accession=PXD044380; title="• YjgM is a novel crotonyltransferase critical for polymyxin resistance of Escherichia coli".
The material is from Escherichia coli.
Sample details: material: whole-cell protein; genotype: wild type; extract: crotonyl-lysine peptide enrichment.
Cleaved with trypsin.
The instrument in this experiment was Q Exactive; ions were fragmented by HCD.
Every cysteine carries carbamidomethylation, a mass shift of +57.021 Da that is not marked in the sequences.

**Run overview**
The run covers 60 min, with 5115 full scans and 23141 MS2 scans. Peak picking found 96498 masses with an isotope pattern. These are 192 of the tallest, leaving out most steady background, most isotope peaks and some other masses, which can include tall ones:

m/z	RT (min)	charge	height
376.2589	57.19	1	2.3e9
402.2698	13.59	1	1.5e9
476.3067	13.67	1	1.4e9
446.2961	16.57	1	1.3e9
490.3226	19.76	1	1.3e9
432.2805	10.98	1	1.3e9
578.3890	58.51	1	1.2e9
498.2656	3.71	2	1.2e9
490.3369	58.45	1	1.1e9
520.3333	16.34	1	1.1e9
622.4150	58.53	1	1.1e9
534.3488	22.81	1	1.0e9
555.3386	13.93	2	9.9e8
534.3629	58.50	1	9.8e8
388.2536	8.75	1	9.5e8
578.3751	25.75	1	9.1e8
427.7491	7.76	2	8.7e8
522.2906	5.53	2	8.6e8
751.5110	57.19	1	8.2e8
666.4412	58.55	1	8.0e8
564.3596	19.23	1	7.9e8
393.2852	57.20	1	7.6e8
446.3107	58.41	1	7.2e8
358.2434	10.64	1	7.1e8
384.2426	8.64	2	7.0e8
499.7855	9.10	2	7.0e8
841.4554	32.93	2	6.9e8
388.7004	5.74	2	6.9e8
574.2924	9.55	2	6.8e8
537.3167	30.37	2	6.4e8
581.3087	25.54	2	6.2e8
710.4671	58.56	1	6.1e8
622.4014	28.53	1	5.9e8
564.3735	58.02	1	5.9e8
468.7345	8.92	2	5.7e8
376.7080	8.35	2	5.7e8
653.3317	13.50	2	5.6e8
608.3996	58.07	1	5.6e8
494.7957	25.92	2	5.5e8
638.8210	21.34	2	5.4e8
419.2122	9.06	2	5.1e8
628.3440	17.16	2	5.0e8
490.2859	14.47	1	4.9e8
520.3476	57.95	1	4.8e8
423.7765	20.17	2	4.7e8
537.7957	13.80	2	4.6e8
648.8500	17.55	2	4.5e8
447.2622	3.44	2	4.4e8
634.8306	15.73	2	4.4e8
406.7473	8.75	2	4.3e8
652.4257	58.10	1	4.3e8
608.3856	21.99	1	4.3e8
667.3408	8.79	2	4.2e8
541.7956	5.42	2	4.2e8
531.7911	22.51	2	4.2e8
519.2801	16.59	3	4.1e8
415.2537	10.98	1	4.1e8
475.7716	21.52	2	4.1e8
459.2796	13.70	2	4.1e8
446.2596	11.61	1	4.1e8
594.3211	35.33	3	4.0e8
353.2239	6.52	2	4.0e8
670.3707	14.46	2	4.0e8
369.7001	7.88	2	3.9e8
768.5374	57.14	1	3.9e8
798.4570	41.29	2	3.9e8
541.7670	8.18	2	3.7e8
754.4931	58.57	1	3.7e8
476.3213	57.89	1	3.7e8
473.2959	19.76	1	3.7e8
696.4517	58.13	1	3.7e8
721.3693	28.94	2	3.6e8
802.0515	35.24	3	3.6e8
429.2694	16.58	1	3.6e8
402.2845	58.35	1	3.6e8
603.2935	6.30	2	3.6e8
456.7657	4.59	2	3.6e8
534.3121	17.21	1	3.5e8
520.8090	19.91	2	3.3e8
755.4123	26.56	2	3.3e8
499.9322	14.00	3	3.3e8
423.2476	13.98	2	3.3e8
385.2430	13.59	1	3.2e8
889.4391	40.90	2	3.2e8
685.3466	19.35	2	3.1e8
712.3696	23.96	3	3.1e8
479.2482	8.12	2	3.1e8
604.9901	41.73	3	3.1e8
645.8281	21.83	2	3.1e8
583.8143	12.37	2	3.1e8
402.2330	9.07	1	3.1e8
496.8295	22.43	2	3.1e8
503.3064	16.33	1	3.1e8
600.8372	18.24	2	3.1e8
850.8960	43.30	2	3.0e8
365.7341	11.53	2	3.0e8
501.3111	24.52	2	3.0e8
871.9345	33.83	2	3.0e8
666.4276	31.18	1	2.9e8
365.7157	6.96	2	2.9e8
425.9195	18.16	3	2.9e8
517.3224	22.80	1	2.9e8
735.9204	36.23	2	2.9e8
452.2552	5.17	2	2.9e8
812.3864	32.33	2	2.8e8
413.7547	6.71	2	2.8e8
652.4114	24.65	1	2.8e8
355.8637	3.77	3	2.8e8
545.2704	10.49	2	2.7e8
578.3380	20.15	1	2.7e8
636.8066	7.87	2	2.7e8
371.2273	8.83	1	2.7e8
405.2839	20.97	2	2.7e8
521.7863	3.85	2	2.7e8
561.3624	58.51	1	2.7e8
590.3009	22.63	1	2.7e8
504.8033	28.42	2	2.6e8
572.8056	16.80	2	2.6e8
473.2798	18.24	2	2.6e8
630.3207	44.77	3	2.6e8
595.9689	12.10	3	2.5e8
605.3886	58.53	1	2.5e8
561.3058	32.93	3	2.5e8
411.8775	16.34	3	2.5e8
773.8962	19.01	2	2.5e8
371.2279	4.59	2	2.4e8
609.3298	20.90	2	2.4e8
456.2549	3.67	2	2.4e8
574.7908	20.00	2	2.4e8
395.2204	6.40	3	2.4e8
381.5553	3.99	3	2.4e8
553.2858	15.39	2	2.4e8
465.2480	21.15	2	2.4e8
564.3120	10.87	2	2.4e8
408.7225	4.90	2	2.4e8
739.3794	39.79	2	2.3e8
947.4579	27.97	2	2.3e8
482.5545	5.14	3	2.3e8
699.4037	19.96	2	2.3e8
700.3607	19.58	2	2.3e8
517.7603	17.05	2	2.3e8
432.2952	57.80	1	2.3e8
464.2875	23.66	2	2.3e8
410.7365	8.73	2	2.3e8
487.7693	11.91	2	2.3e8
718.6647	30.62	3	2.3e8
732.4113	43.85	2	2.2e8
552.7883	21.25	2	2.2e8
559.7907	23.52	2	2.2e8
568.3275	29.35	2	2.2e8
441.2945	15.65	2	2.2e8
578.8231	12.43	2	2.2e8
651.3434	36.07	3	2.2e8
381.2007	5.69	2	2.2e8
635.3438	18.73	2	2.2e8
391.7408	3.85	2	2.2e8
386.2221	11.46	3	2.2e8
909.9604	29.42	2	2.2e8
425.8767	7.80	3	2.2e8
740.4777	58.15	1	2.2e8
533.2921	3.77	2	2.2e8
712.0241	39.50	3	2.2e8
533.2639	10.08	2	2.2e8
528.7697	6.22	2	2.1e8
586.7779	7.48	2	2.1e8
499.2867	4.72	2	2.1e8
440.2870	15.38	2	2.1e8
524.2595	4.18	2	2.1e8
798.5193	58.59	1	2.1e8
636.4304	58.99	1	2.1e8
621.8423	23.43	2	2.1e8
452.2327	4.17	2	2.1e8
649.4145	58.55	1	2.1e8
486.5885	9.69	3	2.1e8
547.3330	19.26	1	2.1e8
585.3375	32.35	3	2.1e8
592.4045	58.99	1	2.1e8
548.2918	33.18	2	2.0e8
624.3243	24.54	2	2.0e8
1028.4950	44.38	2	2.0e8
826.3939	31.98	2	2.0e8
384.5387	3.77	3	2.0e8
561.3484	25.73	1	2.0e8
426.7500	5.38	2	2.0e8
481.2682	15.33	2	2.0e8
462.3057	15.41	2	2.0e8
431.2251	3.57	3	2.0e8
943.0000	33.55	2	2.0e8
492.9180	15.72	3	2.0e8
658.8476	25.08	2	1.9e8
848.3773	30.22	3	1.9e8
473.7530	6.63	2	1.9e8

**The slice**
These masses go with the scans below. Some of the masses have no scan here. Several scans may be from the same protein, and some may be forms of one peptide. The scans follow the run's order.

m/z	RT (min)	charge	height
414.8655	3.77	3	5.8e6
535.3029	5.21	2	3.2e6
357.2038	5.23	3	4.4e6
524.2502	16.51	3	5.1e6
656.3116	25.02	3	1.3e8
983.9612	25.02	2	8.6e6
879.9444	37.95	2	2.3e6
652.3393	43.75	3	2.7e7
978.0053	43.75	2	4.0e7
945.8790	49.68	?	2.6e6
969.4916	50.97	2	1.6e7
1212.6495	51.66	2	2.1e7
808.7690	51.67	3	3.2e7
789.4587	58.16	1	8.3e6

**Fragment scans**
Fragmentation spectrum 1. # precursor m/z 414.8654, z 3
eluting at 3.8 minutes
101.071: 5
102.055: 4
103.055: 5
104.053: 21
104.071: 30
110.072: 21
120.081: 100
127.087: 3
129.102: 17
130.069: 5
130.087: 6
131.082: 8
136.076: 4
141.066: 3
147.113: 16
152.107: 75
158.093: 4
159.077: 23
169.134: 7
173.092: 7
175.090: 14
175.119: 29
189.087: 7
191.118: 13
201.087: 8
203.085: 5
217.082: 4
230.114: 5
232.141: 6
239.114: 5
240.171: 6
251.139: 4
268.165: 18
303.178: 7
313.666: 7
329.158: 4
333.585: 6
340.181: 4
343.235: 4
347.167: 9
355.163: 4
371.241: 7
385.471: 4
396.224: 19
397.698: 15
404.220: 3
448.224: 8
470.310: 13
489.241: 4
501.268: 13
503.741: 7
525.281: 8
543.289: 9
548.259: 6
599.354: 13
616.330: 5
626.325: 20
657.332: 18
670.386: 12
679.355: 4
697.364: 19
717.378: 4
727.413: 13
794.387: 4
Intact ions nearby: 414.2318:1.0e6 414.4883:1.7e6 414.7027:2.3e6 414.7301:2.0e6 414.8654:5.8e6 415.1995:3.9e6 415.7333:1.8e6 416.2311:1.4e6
Rank 1: FAETHNK(+68.03)GDR
Match confidence: 90%
Protein: Small ribosomal subunit protein bS1 (rpsA, P0AG69)
Matched peaks: 120.081: immonium F; 175.119: y1; 110.072: immonium H; 657.332: y5; 397.698: y6++; 191.118: a2; 347.167: y3; 543.289: y4; 448.224: y7++; 525.281: y4-H2O; 503.741: y8-H2O++; 548.259: y9++; 794.387: y6; 329.158: y3-H2O; 158.093: y1-NH3; 102.055: immonium E

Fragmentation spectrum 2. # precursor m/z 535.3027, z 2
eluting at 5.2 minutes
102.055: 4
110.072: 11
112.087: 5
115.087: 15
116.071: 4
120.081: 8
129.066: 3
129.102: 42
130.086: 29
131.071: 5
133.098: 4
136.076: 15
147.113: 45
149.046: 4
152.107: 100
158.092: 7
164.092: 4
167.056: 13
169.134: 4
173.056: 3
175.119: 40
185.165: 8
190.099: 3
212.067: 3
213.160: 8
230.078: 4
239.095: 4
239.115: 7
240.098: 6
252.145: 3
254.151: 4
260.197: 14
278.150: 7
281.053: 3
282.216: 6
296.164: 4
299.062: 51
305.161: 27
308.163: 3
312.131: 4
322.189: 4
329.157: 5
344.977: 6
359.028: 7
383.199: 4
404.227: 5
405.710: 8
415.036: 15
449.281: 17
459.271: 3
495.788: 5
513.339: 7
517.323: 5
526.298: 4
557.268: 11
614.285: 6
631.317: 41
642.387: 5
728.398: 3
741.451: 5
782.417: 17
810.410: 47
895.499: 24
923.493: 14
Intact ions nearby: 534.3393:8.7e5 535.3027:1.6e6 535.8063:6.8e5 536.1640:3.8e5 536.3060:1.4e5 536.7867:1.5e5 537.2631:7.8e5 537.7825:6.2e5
Rank 1: GDRVEGK(+68.03)IK
Match confidence: 99%
Protein: Small ribosomal subunit protein bS1 (rpsA, P0AG69)
Matched peaks: 810.410: b7; 147.113: y1; 129.102: y1-H2O; 130.086: y1-NH3; 895.499: a8; 782.417: a7; 449.281: y7++; 260.197: y2; 923.493: b8; 557.268: b5; 405.710: b7++; 513.339: y4; 614.285: b6; 642.387: y5; 741.451: y6; 112.087: immonium R-NH3; 329.157: b3; 312.131: b3-NH3; 526.298: p-H2O++; 102.055: immonium E; 173.056: b2

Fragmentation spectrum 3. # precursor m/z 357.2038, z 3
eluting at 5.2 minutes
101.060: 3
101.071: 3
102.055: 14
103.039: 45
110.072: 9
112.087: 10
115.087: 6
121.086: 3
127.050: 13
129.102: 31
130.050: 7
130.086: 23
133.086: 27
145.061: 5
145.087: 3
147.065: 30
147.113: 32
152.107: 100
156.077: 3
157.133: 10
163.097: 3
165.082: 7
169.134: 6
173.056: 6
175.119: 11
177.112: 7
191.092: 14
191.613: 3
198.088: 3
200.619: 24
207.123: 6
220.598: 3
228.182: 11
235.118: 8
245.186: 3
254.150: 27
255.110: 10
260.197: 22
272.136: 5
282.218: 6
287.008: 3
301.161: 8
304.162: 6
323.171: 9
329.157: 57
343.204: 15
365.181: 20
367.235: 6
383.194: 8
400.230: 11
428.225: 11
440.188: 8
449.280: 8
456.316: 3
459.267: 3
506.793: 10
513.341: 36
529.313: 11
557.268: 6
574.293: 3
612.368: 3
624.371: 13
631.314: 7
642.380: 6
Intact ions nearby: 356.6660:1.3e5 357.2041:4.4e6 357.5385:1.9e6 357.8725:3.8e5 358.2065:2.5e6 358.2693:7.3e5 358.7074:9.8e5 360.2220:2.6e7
The same neutral mass as scan 2, in a different charge state and at about the same time. Recurring here: that scan's b2, b3, b5, y1, y2, y4, y5 and y7++.
Rank 1: GDRVEGK(+68.03)IK
Match confidence: 99%
Protein: Small ribosomal subunit protein bS1 (rpsA, P0AG69)
Matched peaks: 329.157: b3; 513.341: y4; 147.113: y1; 129.102: y1-H2O; 130.086: y1-NH3; 260.197: y2; 365.181: EGK(+68.03)-H2O internal; 102.055: immonium E; 624.371: y5-H2O; 400.230: a4; 428.225: b4; 506.793: y8++; 112.087: immonium R-NH3; 449.280: y7++; 383.194: EGK(+68.03) internal; 301.161: a3; 165.082: b3++; 642.380: y5; 173.056: b2; 367.235: GK(+68.03)I internal; 557.268: b5; 145.061: a2; 156.077: b3-H2O++; 456.316: y3

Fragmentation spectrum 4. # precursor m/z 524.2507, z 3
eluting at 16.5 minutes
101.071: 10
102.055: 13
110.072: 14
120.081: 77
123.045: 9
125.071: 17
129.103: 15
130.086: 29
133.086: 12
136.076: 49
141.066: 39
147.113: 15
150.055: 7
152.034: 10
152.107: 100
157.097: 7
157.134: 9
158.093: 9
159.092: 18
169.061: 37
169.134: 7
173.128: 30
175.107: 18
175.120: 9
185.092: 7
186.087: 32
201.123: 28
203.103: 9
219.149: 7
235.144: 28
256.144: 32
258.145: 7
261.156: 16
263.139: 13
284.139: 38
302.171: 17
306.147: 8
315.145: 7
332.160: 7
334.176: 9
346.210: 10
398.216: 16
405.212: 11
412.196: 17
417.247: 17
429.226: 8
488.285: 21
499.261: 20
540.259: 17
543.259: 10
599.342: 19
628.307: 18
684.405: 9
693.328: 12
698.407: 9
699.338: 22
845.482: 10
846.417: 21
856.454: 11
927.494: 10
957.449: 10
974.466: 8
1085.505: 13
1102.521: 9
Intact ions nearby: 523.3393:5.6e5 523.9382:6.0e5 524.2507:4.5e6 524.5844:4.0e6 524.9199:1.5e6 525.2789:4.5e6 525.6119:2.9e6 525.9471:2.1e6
Rank 1: ANPWQQFAETHNK
Match confidence: 99%
Protein: Small ribosomal subunit protein bS1 (rpsA, P0AG69)
Matched peaks: 120.081: immonium F; 169.061: b2-NH3; 186.087: b2; 130.086: y1-NH3; 699.338: y6; 846.417: y7; 499.261: y4; 159.092: immonium W; 628.307: y5; 540.259: PWQQ internal; 412.196: PWQ internal; 261.156: y2; 398.216: y3; 129.103: y1-H2O; 147.113: y1; 110.072: immonium H; 1085.505: y9-NH3; 102.055: immonium E; 693.328: y11++; 957.449: y8-NH3; 101.071: immonium Q; 543.259: y9-NH3++; 158.093: a2; 1102.521: y9; 974.466: y8; 306.147: y5-NH3++

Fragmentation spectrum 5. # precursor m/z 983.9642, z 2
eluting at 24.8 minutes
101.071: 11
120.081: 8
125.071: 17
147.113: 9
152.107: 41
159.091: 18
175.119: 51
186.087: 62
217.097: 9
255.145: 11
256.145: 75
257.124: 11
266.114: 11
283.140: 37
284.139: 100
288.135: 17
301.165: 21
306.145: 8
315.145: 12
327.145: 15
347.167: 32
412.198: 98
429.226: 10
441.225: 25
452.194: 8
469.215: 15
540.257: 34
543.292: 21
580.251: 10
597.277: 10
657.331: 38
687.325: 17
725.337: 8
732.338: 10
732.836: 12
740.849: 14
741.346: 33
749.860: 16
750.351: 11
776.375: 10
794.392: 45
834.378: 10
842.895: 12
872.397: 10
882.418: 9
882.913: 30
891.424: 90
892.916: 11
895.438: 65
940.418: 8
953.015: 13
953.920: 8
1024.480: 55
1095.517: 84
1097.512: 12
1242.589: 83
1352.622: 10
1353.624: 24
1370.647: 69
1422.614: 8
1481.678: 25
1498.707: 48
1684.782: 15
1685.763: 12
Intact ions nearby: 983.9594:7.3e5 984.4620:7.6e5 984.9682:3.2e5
Relative to scan 1, the neutral mass is about 724.34 Da heavier. The peaks in common include that scan's y1, y3, y4, y5 and y6.
Rank 1: ANPWQQFAETHNK(+68.03)GDR
Match confidence: 99%
Protein: Small ribosomal subunit protein bS1 (rpsA, P0AG69)
Matched peaks: 284.139: PW internal; 412.198: PWQ internal; 891.424: y14++; 1095.517: y9; 1242.589: y10; 256.145: PW-CO internal; 1370.647: y11; 895.438: y7; 186.087: b2; 1024.480: y8; 175.119: y1; 1498.707: y12; 794.392: y6; 657.331: y5; 283.140: b3; 540.257: PWQQ internal; 741.346: y12-NH3++; 347.167: y3; 882.913: y14-NH3++; 1481.678: y12-NH3; 441.225: a4; 1353.624: y11-NH3; 543.292: y4; 159.091: immonium W; 687.325: PWQQF internal; 749.860: y12++; 1684.782: y13; 469.215: b4; 740.849: y12-H2O++; 315.145: WQ internal; 842.895: y13++; 101.071: immonium Q; 257.124: QQ internal; 266.114: b3-NH3; 255.145: a3; 776.375: y6-H2O; 580.251: b5-NH3; 834.378: y13-NH3++; 597.277: b5; 1352.622: y11-H2O; 882.418: y14-H2O++; 452.194: b4-NH3; 725.337: b6; 120.081: immonium F

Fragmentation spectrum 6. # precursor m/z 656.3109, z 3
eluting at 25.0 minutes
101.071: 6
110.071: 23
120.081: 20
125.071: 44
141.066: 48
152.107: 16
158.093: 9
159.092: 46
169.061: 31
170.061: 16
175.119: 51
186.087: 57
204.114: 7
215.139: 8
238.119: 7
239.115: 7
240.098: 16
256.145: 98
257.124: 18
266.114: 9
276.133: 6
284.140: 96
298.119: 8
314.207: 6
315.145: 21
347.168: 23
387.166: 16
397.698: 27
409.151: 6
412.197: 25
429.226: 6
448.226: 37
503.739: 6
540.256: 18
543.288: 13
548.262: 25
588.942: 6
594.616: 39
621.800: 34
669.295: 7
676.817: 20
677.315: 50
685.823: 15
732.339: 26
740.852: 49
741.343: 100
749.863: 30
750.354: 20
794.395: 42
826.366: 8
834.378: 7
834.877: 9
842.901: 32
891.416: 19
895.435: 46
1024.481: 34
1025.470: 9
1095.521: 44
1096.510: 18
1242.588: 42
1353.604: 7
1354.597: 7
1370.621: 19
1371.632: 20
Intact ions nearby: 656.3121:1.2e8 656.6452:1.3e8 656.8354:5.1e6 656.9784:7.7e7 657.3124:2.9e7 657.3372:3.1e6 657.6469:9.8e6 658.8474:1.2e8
The same neutral mass as scan 5, in a different charge state and at about the same time. Recurring here: scan 5's y7, y8, y9, y10, y11, y12++, y13++ and y14++.
Rank 1: ANPWQQFAETHNK(+68.03)GDR
Match confidence: 99%
Protein: Small ribosomal subunit protein bS1 (rpsA, P0AG69)
Matched peaks: 741.343: y12-NH3++; 256.145: PW-CO internal; 284.140: PW internal; 186.087: b2; 175.119: y1; 677.315: y11-NH3++; 740.852: y12-H2O++; 159.092: immonium W; 895.435: y7; 1095.521: y9; 1242.588: y10; 794.395: y6; 594.616: y14+++; 448.226: y7++; 621.800: y10++; 1024.481: y8; 842.901: y13++; 169.061: b2-NH3; 749.863: y12++; 397.698: y6++; 412.197: PWQ internal; 548.262: y9++; 110.071: immonium H; 347.168: y3; 315.145: WQ internal; 120.081: immonium F; 676.817: y11-H2O++; 1371.632: y11 M+1; 891.416: y14++; 1370.621: y11; 257.124: QQ internal; 540.256: PWQQ internal; 685.823: y11++; 543.288: y4; 266.114: b3-NH3; 158.093: a2; 834.877: y13-NH3++ M+1; 239.115: TH internal; 1354.597: y11-NH3 M+1; 834.378: y13-NH3++; 1353.604: y11-NH3; 101.071: immonium Q; 503.739: y8-H2O++; 276.133: QF internal

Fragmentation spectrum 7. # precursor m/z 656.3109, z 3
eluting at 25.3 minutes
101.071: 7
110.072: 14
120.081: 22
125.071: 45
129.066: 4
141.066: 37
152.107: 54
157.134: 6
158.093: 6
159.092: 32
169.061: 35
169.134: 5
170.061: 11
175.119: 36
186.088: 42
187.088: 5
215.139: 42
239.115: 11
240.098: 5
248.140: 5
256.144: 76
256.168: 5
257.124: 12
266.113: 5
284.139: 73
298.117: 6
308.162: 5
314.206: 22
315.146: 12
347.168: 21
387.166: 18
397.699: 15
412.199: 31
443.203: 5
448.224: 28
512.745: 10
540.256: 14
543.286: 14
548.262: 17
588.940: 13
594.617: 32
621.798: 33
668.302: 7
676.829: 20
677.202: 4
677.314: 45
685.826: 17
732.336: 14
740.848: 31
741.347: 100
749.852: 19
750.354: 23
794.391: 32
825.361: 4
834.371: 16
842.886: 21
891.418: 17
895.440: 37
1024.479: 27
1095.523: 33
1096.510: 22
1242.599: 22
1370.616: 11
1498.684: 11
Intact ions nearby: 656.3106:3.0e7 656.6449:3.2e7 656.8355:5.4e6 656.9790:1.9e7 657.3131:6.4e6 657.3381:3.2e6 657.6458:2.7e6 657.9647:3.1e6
The same precursor as scan 6 and at about the same time. Recurring here: scan 6's y9++, y10, y10++, y11++, y12++, y13++, y14++ and y14+++.
Rank 1: ANPWQQFAETHNK(+68.03)GDR
Match confidence: 99%
Protein: Small ribosomal subunit protein bS1 (rpsA, P0AG69)
Matched peaks: 741.347: y12-NH3++; 256.144: PW-CO internal; 284.139: PW internal; 677.314: y11-NH3++; 186.088: b2; 895.440: y7; 175.119: y1; 169.061: b2-NH3; 621.798: y10++; 1095.523: y9; 159.092: immonium W; 594.617: y14+++; 794.391: y6; 412.199: PWQ internal; 740.848: y12-H2O++; 448.224: y7++; 1024.479: y8; 750.354: y12++ M+1; 1242.599: y10; 120.081: immonium F; 347.168: y3; 842.886: y13++; 676.829: y11-H2O++; 749.852: y12++; 548.262: y9++; 685.826: y11++; 891.418: y14++; 397.699: y6++; 540.256: PWQQ internal; 543.286: y4; 110.072: immonium H; 315.146: WQ internal; 257.124: QQ internal; 239.115: TH internal; 512.745: y8++; 101.071: immonium Q; 158.093: a2; 266.113: b3-NH3; 443.203: WQQ internal

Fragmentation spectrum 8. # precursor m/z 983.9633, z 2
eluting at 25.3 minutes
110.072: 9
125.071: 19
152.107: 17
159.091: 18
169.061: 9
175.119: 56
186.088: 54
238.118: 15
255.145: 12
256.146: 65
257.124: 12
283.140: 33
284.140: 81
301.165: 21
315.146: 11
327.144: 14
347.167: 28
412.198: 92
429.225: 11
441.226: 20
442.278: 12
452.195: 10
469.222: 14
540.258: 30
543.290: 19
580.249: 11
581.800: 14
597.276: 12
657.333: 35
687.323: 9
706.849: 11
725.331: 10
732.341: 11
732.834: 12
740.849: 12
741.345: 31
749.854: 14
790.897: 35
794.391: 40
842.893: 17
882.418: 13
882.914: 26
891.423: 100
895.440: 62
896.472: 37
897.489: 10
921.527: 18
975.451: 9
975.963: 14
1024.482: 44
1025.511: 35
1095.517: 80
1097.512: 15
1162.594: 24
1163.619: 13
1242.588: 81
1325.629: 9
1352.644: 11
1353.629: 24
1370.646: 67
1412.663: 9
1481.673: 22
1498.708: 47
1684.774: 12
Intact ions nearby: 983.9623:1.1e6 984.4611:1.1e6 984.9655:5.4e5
The same neutral mass as scan 6, at another charge and at about the same time. The peaks in common include scan 6's y7, y8, y9, y10, y11, y12++, y13++ and y14++.
Rank 1: ANPWQQFAETHNK(+68.03)GDR
Match confidence: 99%
Protein: Small ribosomal subunit protein bS1 (rpsA, P0AG69)
Matched peaks: 891.423: y14++; 412.198: PWQ internal; 1242.588: y10; 284.140: PW internal; 1095.517: y9; 1370.646: y11; 256.146: PW-CO internal; 895.440: y7; 175.119: y1; 186.088: b2; 1498.708: y12; 1024.482: y8; 794.391: y6; 657.333: y5; 283.140: b3; 741.345: y12-NH3++; 540.258: PWQQ internal; 347.167: y3; 882.914: y14-NH3++; 1353.629: y11-NH3; 1481.673: y12-NH3; 441.226: a4; 543.290: y4; 159.091: immonium W; 842.893: y13++; 469.222: b4; 749.854: y12++; 882.418: y14-H2O++; 255.145: a3; 740.849: y12-H2O++; 257.124: QQ internal; 1684.774: y13; 597.276: b5; 580.249: b5-NH3; 315.146: WQ internal; 1352.644: y11-H2O; 725.331: b6; 452.195: b4-NH3; 169.061: b2-NH3; 687.323: PWQQF internal; 110.072: immonium H; 975.451: p-NH3++

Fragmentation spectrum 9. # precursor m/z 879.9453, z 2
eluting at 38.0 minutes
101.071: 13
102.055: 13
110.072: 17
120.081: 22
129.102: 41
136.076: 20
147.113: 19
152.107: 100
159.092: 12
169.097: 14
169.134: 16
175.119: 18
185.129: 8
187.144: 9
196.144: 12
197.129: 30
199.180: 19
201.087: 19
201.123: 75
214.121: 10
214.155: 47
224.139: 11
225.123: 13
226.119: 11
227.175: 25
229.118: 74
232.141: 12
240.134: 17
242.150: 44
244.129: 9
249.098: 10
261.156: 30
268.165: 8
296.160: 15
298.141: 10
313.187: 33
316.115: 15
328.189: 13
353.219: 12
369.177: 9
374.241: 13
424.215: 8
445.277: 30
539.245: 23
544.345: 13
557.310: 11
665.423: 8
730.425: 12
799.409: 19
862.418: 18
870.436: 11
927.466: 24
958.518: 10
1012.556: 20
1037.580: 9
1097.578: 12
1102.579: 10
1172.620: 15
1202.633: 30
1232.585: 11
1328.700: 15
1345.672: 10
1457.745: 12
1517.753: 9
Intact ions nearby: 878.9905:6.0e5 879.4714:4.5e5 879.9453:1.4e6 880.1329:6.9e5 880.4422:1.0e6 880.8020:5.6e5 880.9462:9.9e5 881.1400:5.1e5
Rank 1: QLAEDPFNNWVALNK
Match confidence: 99%
Protein: Small ribosomal subunit protein bS1 (rpsA, P0AG69)
Matched peaks: 214.155: a2; 242.150: b2; 129.102: y1-H2O; 313.187: b3; 261.156: y2; 1202.633: y10; 445.277: y4; 539.245: b5-H2O; 120.081: immonium F; 147.113: y1; 316.115: AED internal; 296.160: b3-NH3; 374.241: y3; 225.123: b2-NH3; 544.345: y5; 102.055: immonium E; 101.071: a1; 730.425: y6; 159.092: immonium W; 224.139: b2-H2O; 958.518: y8; 244.129: y2-NH3; 424.215: b4-H2O

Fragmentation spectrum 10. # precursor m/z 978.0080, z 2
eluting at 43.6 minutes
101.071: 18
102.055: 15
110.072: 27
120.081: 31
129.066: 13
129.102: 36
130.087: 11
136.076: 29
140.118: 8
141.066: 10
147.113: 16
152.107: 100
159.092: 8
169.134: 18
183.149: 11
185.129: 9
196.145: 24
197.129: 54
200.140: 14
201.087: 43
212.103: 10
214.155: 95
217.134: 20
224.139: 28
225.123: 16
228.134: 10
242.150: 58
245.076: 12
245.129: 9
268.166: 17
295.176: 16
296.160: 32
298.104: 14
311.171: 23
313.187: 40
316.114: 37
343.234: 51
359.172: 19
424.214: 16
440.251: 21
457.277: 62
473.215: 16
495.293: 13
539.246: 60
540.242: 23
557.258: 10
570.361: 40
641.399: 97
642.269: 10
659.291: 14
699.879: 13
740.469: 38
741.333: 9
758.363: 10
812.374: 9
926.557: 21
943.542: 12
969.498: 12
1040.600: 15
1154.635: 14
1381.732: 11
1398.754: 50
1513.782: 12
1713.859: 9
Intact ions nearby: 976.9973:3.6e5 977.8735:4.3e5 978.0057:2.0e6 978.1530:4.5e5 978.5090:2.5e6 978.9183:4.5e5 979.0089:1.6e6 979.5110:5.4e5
Against scan 9, the neutral mass is about 196.13 Da heavier. Recurring here: that scan's b2, b3 and y1. Moved by the same mass: scan 9's y2 to 457.277 (y3 here), y3 to 570.361 (y4 here), y4 to 641.399 (y5 here), y5 to 740.469 (y6 here), y8 to 1154.635 (y9 here).
Rank 1: QLAEDPFNNWVALNK(+68.03)K
Match confidence: 99%
Protein: Small ribosomal subunit protein bS1 (rpsA, P0AG69)
Matched peaks: 641.399: y5; 214.155: a2; 457.277: y3; 539.246: b5-H2O; 242.150: b2; 343.234: y2; 1398.754: y11; 201.087: AE internal; 570.361: y4; 313.187: b3; 740.469: y6; 316.114: AED internal; 129.102: y1-H2O; 296.160: b3-NH3; 120.081: immonium F; 224.139: b2-H2O; 311.171: NK(+68.03) internal; 440.251: y3-NH3; 217.134: PF-CO internal; 359.172: PFN internal; 101.071: a1; 225.123: b2-NH3; 147.113: y1; 295.176: b3-H2O; 473.215: PFNN internal; 102.055: immonium E; 1040.600: y8; 200.140: LN-CO internal; 1154.635: y9; 659.291: PFNNW internal; 298.104: AED-H2O internal; 699.879: y11++; 495.293: ALNK(+68.03) internal; 245.076: ED internal; 969.498: p-NH3++; 1513.782: y12; 1381.732: y11-NH3; 130.087: y1-NH3; 758.363: PFNNWV internal; 228.134: LN internal; 557.258: b5; 185.129: LA internal; 245.129: PF internal; 1713.859: y14; 159.092: immonium W

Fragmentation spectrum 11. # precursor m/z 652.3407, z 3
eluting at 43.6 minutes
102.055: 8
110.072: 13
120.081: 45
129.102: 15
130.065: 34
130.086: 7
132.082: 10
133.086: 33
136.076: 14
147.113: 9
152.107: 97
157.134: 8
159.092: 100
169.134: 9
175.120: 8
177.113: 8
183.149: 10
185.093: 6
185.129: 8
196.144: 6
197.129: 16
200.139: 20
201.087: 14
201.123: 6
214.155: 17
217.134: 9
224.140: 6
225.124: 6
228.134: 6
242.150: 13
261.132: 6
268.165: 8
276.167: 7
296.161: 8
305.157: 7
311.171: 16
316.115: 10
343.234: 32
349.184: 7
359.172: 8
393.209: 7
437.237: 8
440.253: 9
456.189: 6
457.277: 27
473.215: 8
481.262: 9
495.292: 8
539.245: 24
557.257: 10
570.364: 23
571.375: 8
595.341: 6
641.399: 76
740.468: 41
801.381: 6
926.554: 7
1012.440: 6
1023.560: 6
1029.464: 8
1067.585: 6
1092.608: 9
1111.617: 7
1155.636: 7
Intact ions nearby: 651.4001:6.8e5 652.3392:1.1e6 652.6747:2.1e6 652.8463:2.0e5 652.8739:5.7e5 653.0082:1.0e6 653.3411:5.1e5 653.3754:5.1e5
The same neutral mass as scan 10, in a different charge state and at about the same time. The peaks in common include scan 10's b2, b5, y1, y2, y3, y4, y5 and y6.
Rank 1: QLAEDPFNNWVALNK(+68.03)K
Match confidence: 99%
Protein: Small ribosomal subunit protein bS1 (rpsA, P0AG69)
Matched peaks: 159.092: immonium W; 641.399: y5; 120.081: immonium F; 740.468: y6; 343.234: y2; 457.277: y3; 539.245: b5-H2O; 570.364: y4; 200.139: LN-CO internal; 214.155: a2; 311.171: NK(+68.03) internal; 129.102: y1-H2O; 201.087: AE internal; 242.150: b2; 557.257: b5; 316.115: AED internal; 440.253: y3-NH3; 147.113: y1; 1029.464: b9; 495.292: ALNK(+68.03) internal; 185.129: LA internal; 296.161: b3-NH3; 473.215: PFNN internal; 157.134: LA-CO internal; 359.172: PFN internal; 102.055: immonium E; 926.554: y7; 130.086: y1-NH3; 224.140: b2-H2O; 1012.440: b9-NH3; 1023.560: y8-NH3; 225.124: b2-NH3; 801.381: b7; 228.134: LN internal

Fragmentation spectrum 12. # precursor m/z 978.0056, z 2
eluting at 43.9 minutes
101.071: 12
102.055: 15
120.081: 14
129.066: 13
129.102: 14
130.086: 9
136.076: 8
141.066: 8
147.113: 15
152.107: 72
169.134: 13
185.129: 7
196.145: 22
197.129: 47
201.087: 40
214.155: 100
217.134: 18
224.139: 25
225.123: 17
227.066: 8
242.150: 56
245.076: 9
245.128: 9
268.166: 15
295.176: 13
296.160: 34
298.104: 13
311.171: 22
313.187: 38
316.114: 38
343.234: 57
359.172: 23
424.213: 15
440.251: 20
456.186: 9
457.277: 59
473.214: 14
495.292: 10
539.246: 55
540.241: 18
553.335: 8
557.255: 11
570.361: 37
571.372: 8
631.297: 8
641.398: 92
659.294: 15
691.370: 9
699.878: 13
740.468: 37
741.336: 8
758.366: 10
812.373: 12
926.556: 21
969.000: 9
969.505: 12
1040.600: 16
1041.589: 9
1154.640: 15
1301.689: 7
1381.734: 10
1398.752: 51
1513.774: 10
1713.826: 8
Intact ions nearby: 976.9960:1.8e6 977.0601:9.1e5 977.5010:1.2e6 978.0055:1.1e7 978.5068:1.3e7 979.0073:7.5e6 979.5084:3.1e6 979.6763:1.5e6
Same neutral mass as scan 11, in a different charge state and at about the same time. The peaks in common include that scan's b5, y1, y2, y3, y4, y5, y6 and y7.
Rank 1: QLAEDPFNNWVALNK(+68.03)K
Match confidence: 99%
Protein: Small ribosomal subunit protein bS1 (rpsA, P0AG69)
Matched peaks: 214.155: a2; 641.398: y5; 457.277: y3; 343.234: y2; 242.150: b2; 539.246: b5-H2O; 1398.752: y11; 201.087: AE internal; 313.187: b3; 316.114: AED internal; 740.468: y6; 570.361: y4; 296.160: b3-NH3; 224.139: b2-H2O; 359.172: PFN internal; 311.171: NK(+68.03) internal; 926.556: y7; 440.251: y3-NH3; 217.134: PF-CO internal; 225.123: b2-NH3; 1040.600: y8; 102.055: immonium E; 147.113: y1; 659.294: PFNNW internal; 1154.640: y9; 120.081: immonium F; 129.102: y1-H2O; 473.214: PFNN internal; 295.176: b3-H2O; 298.104: AED-H2O internal; 699.878: y11++; 101.071: a1; 969.505: p-H2O++ M+1; 557.255: b5; 1513.774: y12; 495.292: ALNK(+68.03) internal; 1381.734: y11-NH3; 758.366: PFNNWV internal; 691.370: y11-NH3++; 245.128: PF internal; 245.076: ED internal; 130.086: y1-NH3; 969.000: p-H2O++; 553.335: y4-NH3; 227.066: ED-H2O internal; 1301.689: y10; 185.129: LA internal

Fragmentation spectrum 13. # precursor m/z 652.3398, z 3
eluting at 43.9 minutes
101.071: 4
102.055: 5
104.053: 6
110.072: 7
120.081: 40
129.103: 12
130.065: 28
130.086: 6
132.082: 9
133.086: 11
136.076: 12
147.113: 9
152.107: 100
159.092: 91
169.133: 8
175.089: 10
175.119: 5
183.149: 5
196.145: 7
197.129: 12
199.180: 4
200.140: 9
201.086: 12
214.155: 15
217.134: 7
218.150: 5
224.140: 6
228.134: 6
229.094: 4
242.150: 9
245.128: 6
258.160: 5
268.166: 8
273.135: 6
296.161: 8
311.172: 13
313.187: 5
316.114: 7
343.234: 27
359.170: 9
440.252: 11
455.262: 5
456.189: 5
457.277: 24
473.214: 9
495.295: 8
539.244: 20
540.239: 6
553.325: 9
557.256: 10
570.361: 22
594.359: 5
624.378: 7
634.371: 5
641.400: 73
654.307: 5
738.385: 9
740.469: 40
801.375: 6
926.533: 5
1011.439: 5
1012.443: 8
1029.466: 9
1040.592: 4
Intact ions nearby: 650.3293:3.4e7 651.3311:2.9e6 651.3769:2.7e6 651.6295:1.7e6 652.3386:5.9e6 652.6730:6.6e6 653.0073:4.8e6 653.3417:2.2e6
The same neutral mass as scan 12, at another charge and at about the same time. The peaks in common include scan 12's b5, y1, y2, y3, y4, y5, y6 and y8.
Rank 1: QLAEDPFNNWVALNK(+68.03)K
Match confidence: 99%
Protein: Small ribosomal subunit protein bS1 (rpsA, P0AG69)
Matched peaks: 159.092: immonium W; 641.400: y5; 120.081: immonium F; 740.469: y6; 343.234: y2; 457.277: y3; 570.361: y4; 539.244: b5-H2O; 214.155: a2; 311.172: NK(+68.03) internal; 201.086: AE internal; 129.103: y1-H2O; 440.252: y3-NH3; 557.256: b5; 200.140: LN-CO internal; 473.214: PFNN internal; 147.113: y1; 242.150: b2; 359.170: PFN internal; 1029.466: b9; 296.161: b3-NH3; 495.295: ALNK(+68.03) internal; 1012.443: b9-NH3; 624.378: y5-NH3; 316.114: AED internal; 217.134: PF-CO internal; 245.128: PF internal; 801.375: b7; 130.086: y1-NH3; 224.140: b2-H2O; 228.134: LN internal; 926.533: y7; 102.055: immonium E; 313.187: b3; 455.262: y7-NH3++; 1011.439: b9-H2O; 654.307: b6; 101.071: a1; 229.094: NN internal; 1040.592: y8

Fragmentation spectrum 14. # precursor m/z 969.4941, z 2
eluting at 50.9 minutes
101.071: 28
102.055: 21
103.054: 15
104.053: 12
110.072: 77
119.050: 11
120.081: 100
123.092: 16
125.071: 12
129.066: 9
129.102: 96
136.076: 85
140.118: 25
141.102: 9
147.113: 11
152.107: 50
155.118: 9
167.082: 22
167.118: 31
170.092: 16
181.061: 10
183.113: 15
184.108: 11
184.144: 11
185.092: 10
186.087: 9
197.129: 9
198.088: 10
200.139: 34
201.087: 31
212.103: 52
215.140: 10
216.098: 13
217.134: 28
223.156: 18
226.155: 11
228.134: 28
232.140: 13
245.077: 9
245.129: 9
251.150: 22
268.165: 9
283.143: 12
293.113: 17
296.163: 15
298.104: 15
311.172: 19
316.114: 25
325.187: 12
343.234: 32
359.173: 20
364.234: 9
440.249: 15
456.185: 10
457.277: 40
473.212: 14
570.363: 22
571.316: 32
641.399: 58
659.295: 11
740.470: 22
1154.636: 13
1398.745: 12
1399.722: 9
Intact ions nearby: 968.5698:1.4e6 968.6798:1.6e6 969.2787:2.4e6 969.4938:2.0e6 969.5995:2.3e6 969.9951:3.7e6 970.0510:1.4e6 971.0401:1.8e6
Compared with scan 12, this peptide measures about 17.02 Da lighter. Recurring here: that scan's y1, y2, y3, y4, y5, y6, y9 and y11. Shifted by that mass: scan 12's b3 to 296.163.
Rank 1: (-17.03)-QLAEDPFNNWVALNK(+68.03)K
Match confidence: 95%
Protein: Small ribosomal subunit protein bS1 (rpsA, P0AG69)
Matched peaks: 120.081: immonium F; 129.102: y1-H2O; 641.399: y5; 457.277: y3; 343.234: y2; 101.071: immonium Q; 316.114: AED internal; 740.470: y6; 570.363: y4; 102.055: immonium E; 359.173: PFN internal; 296.163: b3; 440.249: y3-NH3; 298.104: AED-H2O internal; 473.212: PFNN internal; 1154.636: y9; 1398.745: y11; 147.113: y1; 659.295: PFNNW internal; 268.165: a3; 197.129: a2

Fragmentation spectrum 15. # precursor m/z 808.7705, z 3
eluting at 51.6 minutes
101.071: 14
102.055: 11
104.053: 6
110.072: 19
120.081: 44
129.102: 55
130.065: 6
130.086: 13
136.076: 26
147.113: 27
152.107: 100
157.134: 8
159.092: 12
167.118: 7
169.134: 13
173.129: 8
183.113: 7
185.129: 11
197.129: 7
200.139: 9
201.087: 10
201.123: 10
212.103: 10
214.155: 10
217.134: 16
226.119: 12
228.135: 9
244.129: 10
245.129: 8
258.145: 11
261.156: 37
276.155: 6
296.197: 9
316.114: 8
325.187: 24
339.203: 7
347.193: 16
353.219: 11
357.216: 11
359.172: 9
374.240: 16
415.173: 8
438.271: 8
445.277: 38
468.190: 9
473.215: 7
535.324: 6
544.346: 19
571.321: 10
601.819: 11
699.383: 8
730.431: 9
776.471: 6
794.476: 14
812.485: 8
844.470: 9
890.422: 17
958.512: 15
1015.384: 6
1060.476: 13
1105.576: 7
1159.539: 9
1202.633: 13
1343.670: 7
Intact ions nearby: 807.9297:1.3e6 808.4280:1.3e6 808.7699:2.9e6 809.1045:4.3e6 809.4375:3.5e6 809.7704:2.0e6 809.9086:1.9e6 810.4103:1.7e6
Against scan 9, this peptide measures about 665.41 Da heavier. Shared peaks include that scan's y1, y2, y3, y4, y5, y6, y8 and y10.
Rank 1: ISLGVK(+68.03)QLAEDPFNNWVALNK
Match confidence: 99%
Protein: Small ribosomal subunit protein bS1 (rpsA, P0AG69)
Matched peaks: 129.102: y1-H2O; 120.081: immonium F; 445.277: y4; 261.156: y2; 147.113: y1; 544.346: y5; 374.240: y3; 958.512: y8; 101.071: immonium Q; 794.476: b7; 1202.633: y10; 130.086: y1-NH3; 159.092: immonium W; 353.219: b4-H2O; 102.055: immonium E; 258.145: SLG internal; 357.216: y3-NH3; 601.819: y10++; 244.129: y2-NH3; 201.123: b2; 359.172: PFN internal; 730.431: y6; 296.197: b3-H2O; 844.470: y7; 173.129: a2; 438.271: K(+68.03)QL internal; 415.173: NNW internal; 316.114: AED internal; 183.113: b2-H2O; 1105.576: y9; 473.215: PFNN internal; 776.471: b7-H2O

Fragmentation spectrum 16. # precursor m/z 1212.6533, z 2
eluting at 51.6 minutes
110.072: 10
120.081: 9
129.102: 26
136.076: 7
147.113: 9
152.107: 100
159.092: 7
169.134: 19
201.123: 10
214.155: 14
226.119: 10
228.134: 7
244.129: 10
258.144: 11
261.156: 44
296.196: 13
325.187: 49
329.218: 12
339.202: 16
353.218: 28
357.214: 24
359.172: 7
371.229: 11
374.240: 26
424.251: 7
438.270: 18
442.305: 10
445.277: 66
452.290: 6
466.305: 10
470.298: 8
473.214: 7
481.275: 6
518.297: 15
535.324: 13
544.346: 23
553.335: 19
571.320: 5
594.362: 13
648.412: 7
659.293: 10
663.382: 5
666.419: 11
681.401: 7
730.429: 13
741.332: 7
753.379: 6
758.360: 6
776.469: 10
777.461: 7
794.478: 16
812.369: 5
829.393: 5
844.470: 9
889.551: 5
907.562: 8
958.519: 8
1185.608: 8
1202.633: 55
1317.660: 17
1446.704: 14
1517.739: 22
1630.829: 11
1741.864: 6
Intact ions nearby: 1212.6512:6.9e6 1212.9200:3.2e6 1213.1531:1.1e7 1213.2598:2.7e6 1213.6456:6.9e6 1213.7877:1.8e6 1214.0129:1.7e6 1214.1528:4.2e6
The same neutral mass as scan 15, at another charge and at about the same time. Shared peaks include scan 15's y2, y3, y4, y5, y6, y7, y8 and y10.
Rank 1: ISLGVK(+68.03)QLAEDPFNNWVALNK
Match confidence: 99%
Protein: Small ribosomal subunit protein bS1 (rpsA, P0AG69)
Matched peaks: 445.277: y4; 1202.633: y10; 325.187: K(+68.03)Q internal; 261.156: y2; 353.218: b4-H2O; 129.102: y1-H2O; 374.240: y3; 357.214: y3-NH3; 544.346: y5; 1517.739: y13; 438.270: K(+68.03)QL internal; 1317.660: y11; 794.478: b7; 1446.704: y12; 730.429: y6; 296.196: b3-H2O; 258.144: SLG internal; 371.229: b4; 666.419: b6; 1630.829: y14; 244.129: y2-NH3; 776.469: b7-H2O; 442.305: a5; 466.305: LGVK(+68.03) internal; 659.293: PFNNW internal; 201.123: b2; 844.470: y7; 120.081: immonium F; 147.113: y1; 958.519: y8; 1185.608: y10-NH3; 907.562: b8; 470.298: b5; 159.092: immonium W; 359.172: PFN internal; 648.412: b6-H2O; 228.134: LN internal; 473.214: PFNN internal; 758.360: PFNNWV internal; 452.290: b5-H2O; 481.275: GVK(+68.03)Q internal; 1741.864: y15-NH3; 889.551: b8-H2O

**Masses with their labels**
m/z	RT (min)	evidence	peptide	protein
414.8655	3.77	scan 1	FAETHNK(+68.03)GDR	rpsA
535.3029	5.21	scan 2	GDRVEGK(+68.03)IK	rpsA
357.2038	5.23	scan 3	GDRVEGK(+68.03)IK	rpsA
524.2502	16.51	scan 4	ANPWQQFAETHNK	rpsA
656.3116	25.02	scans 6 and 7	ANPWQQFAETHNK(+68.03)GDR	rpsA
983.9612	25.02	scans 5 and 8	ANPWQQFAETHNK(+68.03)GDR	rpsA
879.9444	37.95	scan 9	QLAEDPFNNWVALNK	rpsA
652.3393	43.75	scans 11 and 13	QLAEDPFNNWVALNK(+68.03)K	rpsA
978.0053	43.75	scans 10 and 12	QLAEDPFNNWVALNK(+68.03)K	rpsA
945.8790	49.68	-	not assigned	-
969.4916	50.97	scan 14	(-17.03)-QLAEDPFNNWVALNK(+68.03)K	rpsA
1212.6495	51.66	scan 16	ISLGVK(+68.03)QLAEDPFNNWVALNK	rpsA
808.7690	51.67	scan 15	ISLGVK(+68.03)QLAEDPFNNWVALNK	rpsA
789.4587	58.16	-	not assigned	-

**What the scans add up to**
- Scans 1, 2, 3, 4, 5, 6, 7, 8, 9, 10, 11, 12, 13, 14, 15 and 16: 7 peptides of Small ribosomal subunit protein bS1 (rpsA, P0AG69). These scans cover residues 351-372 and 429-450 of its 557 residues.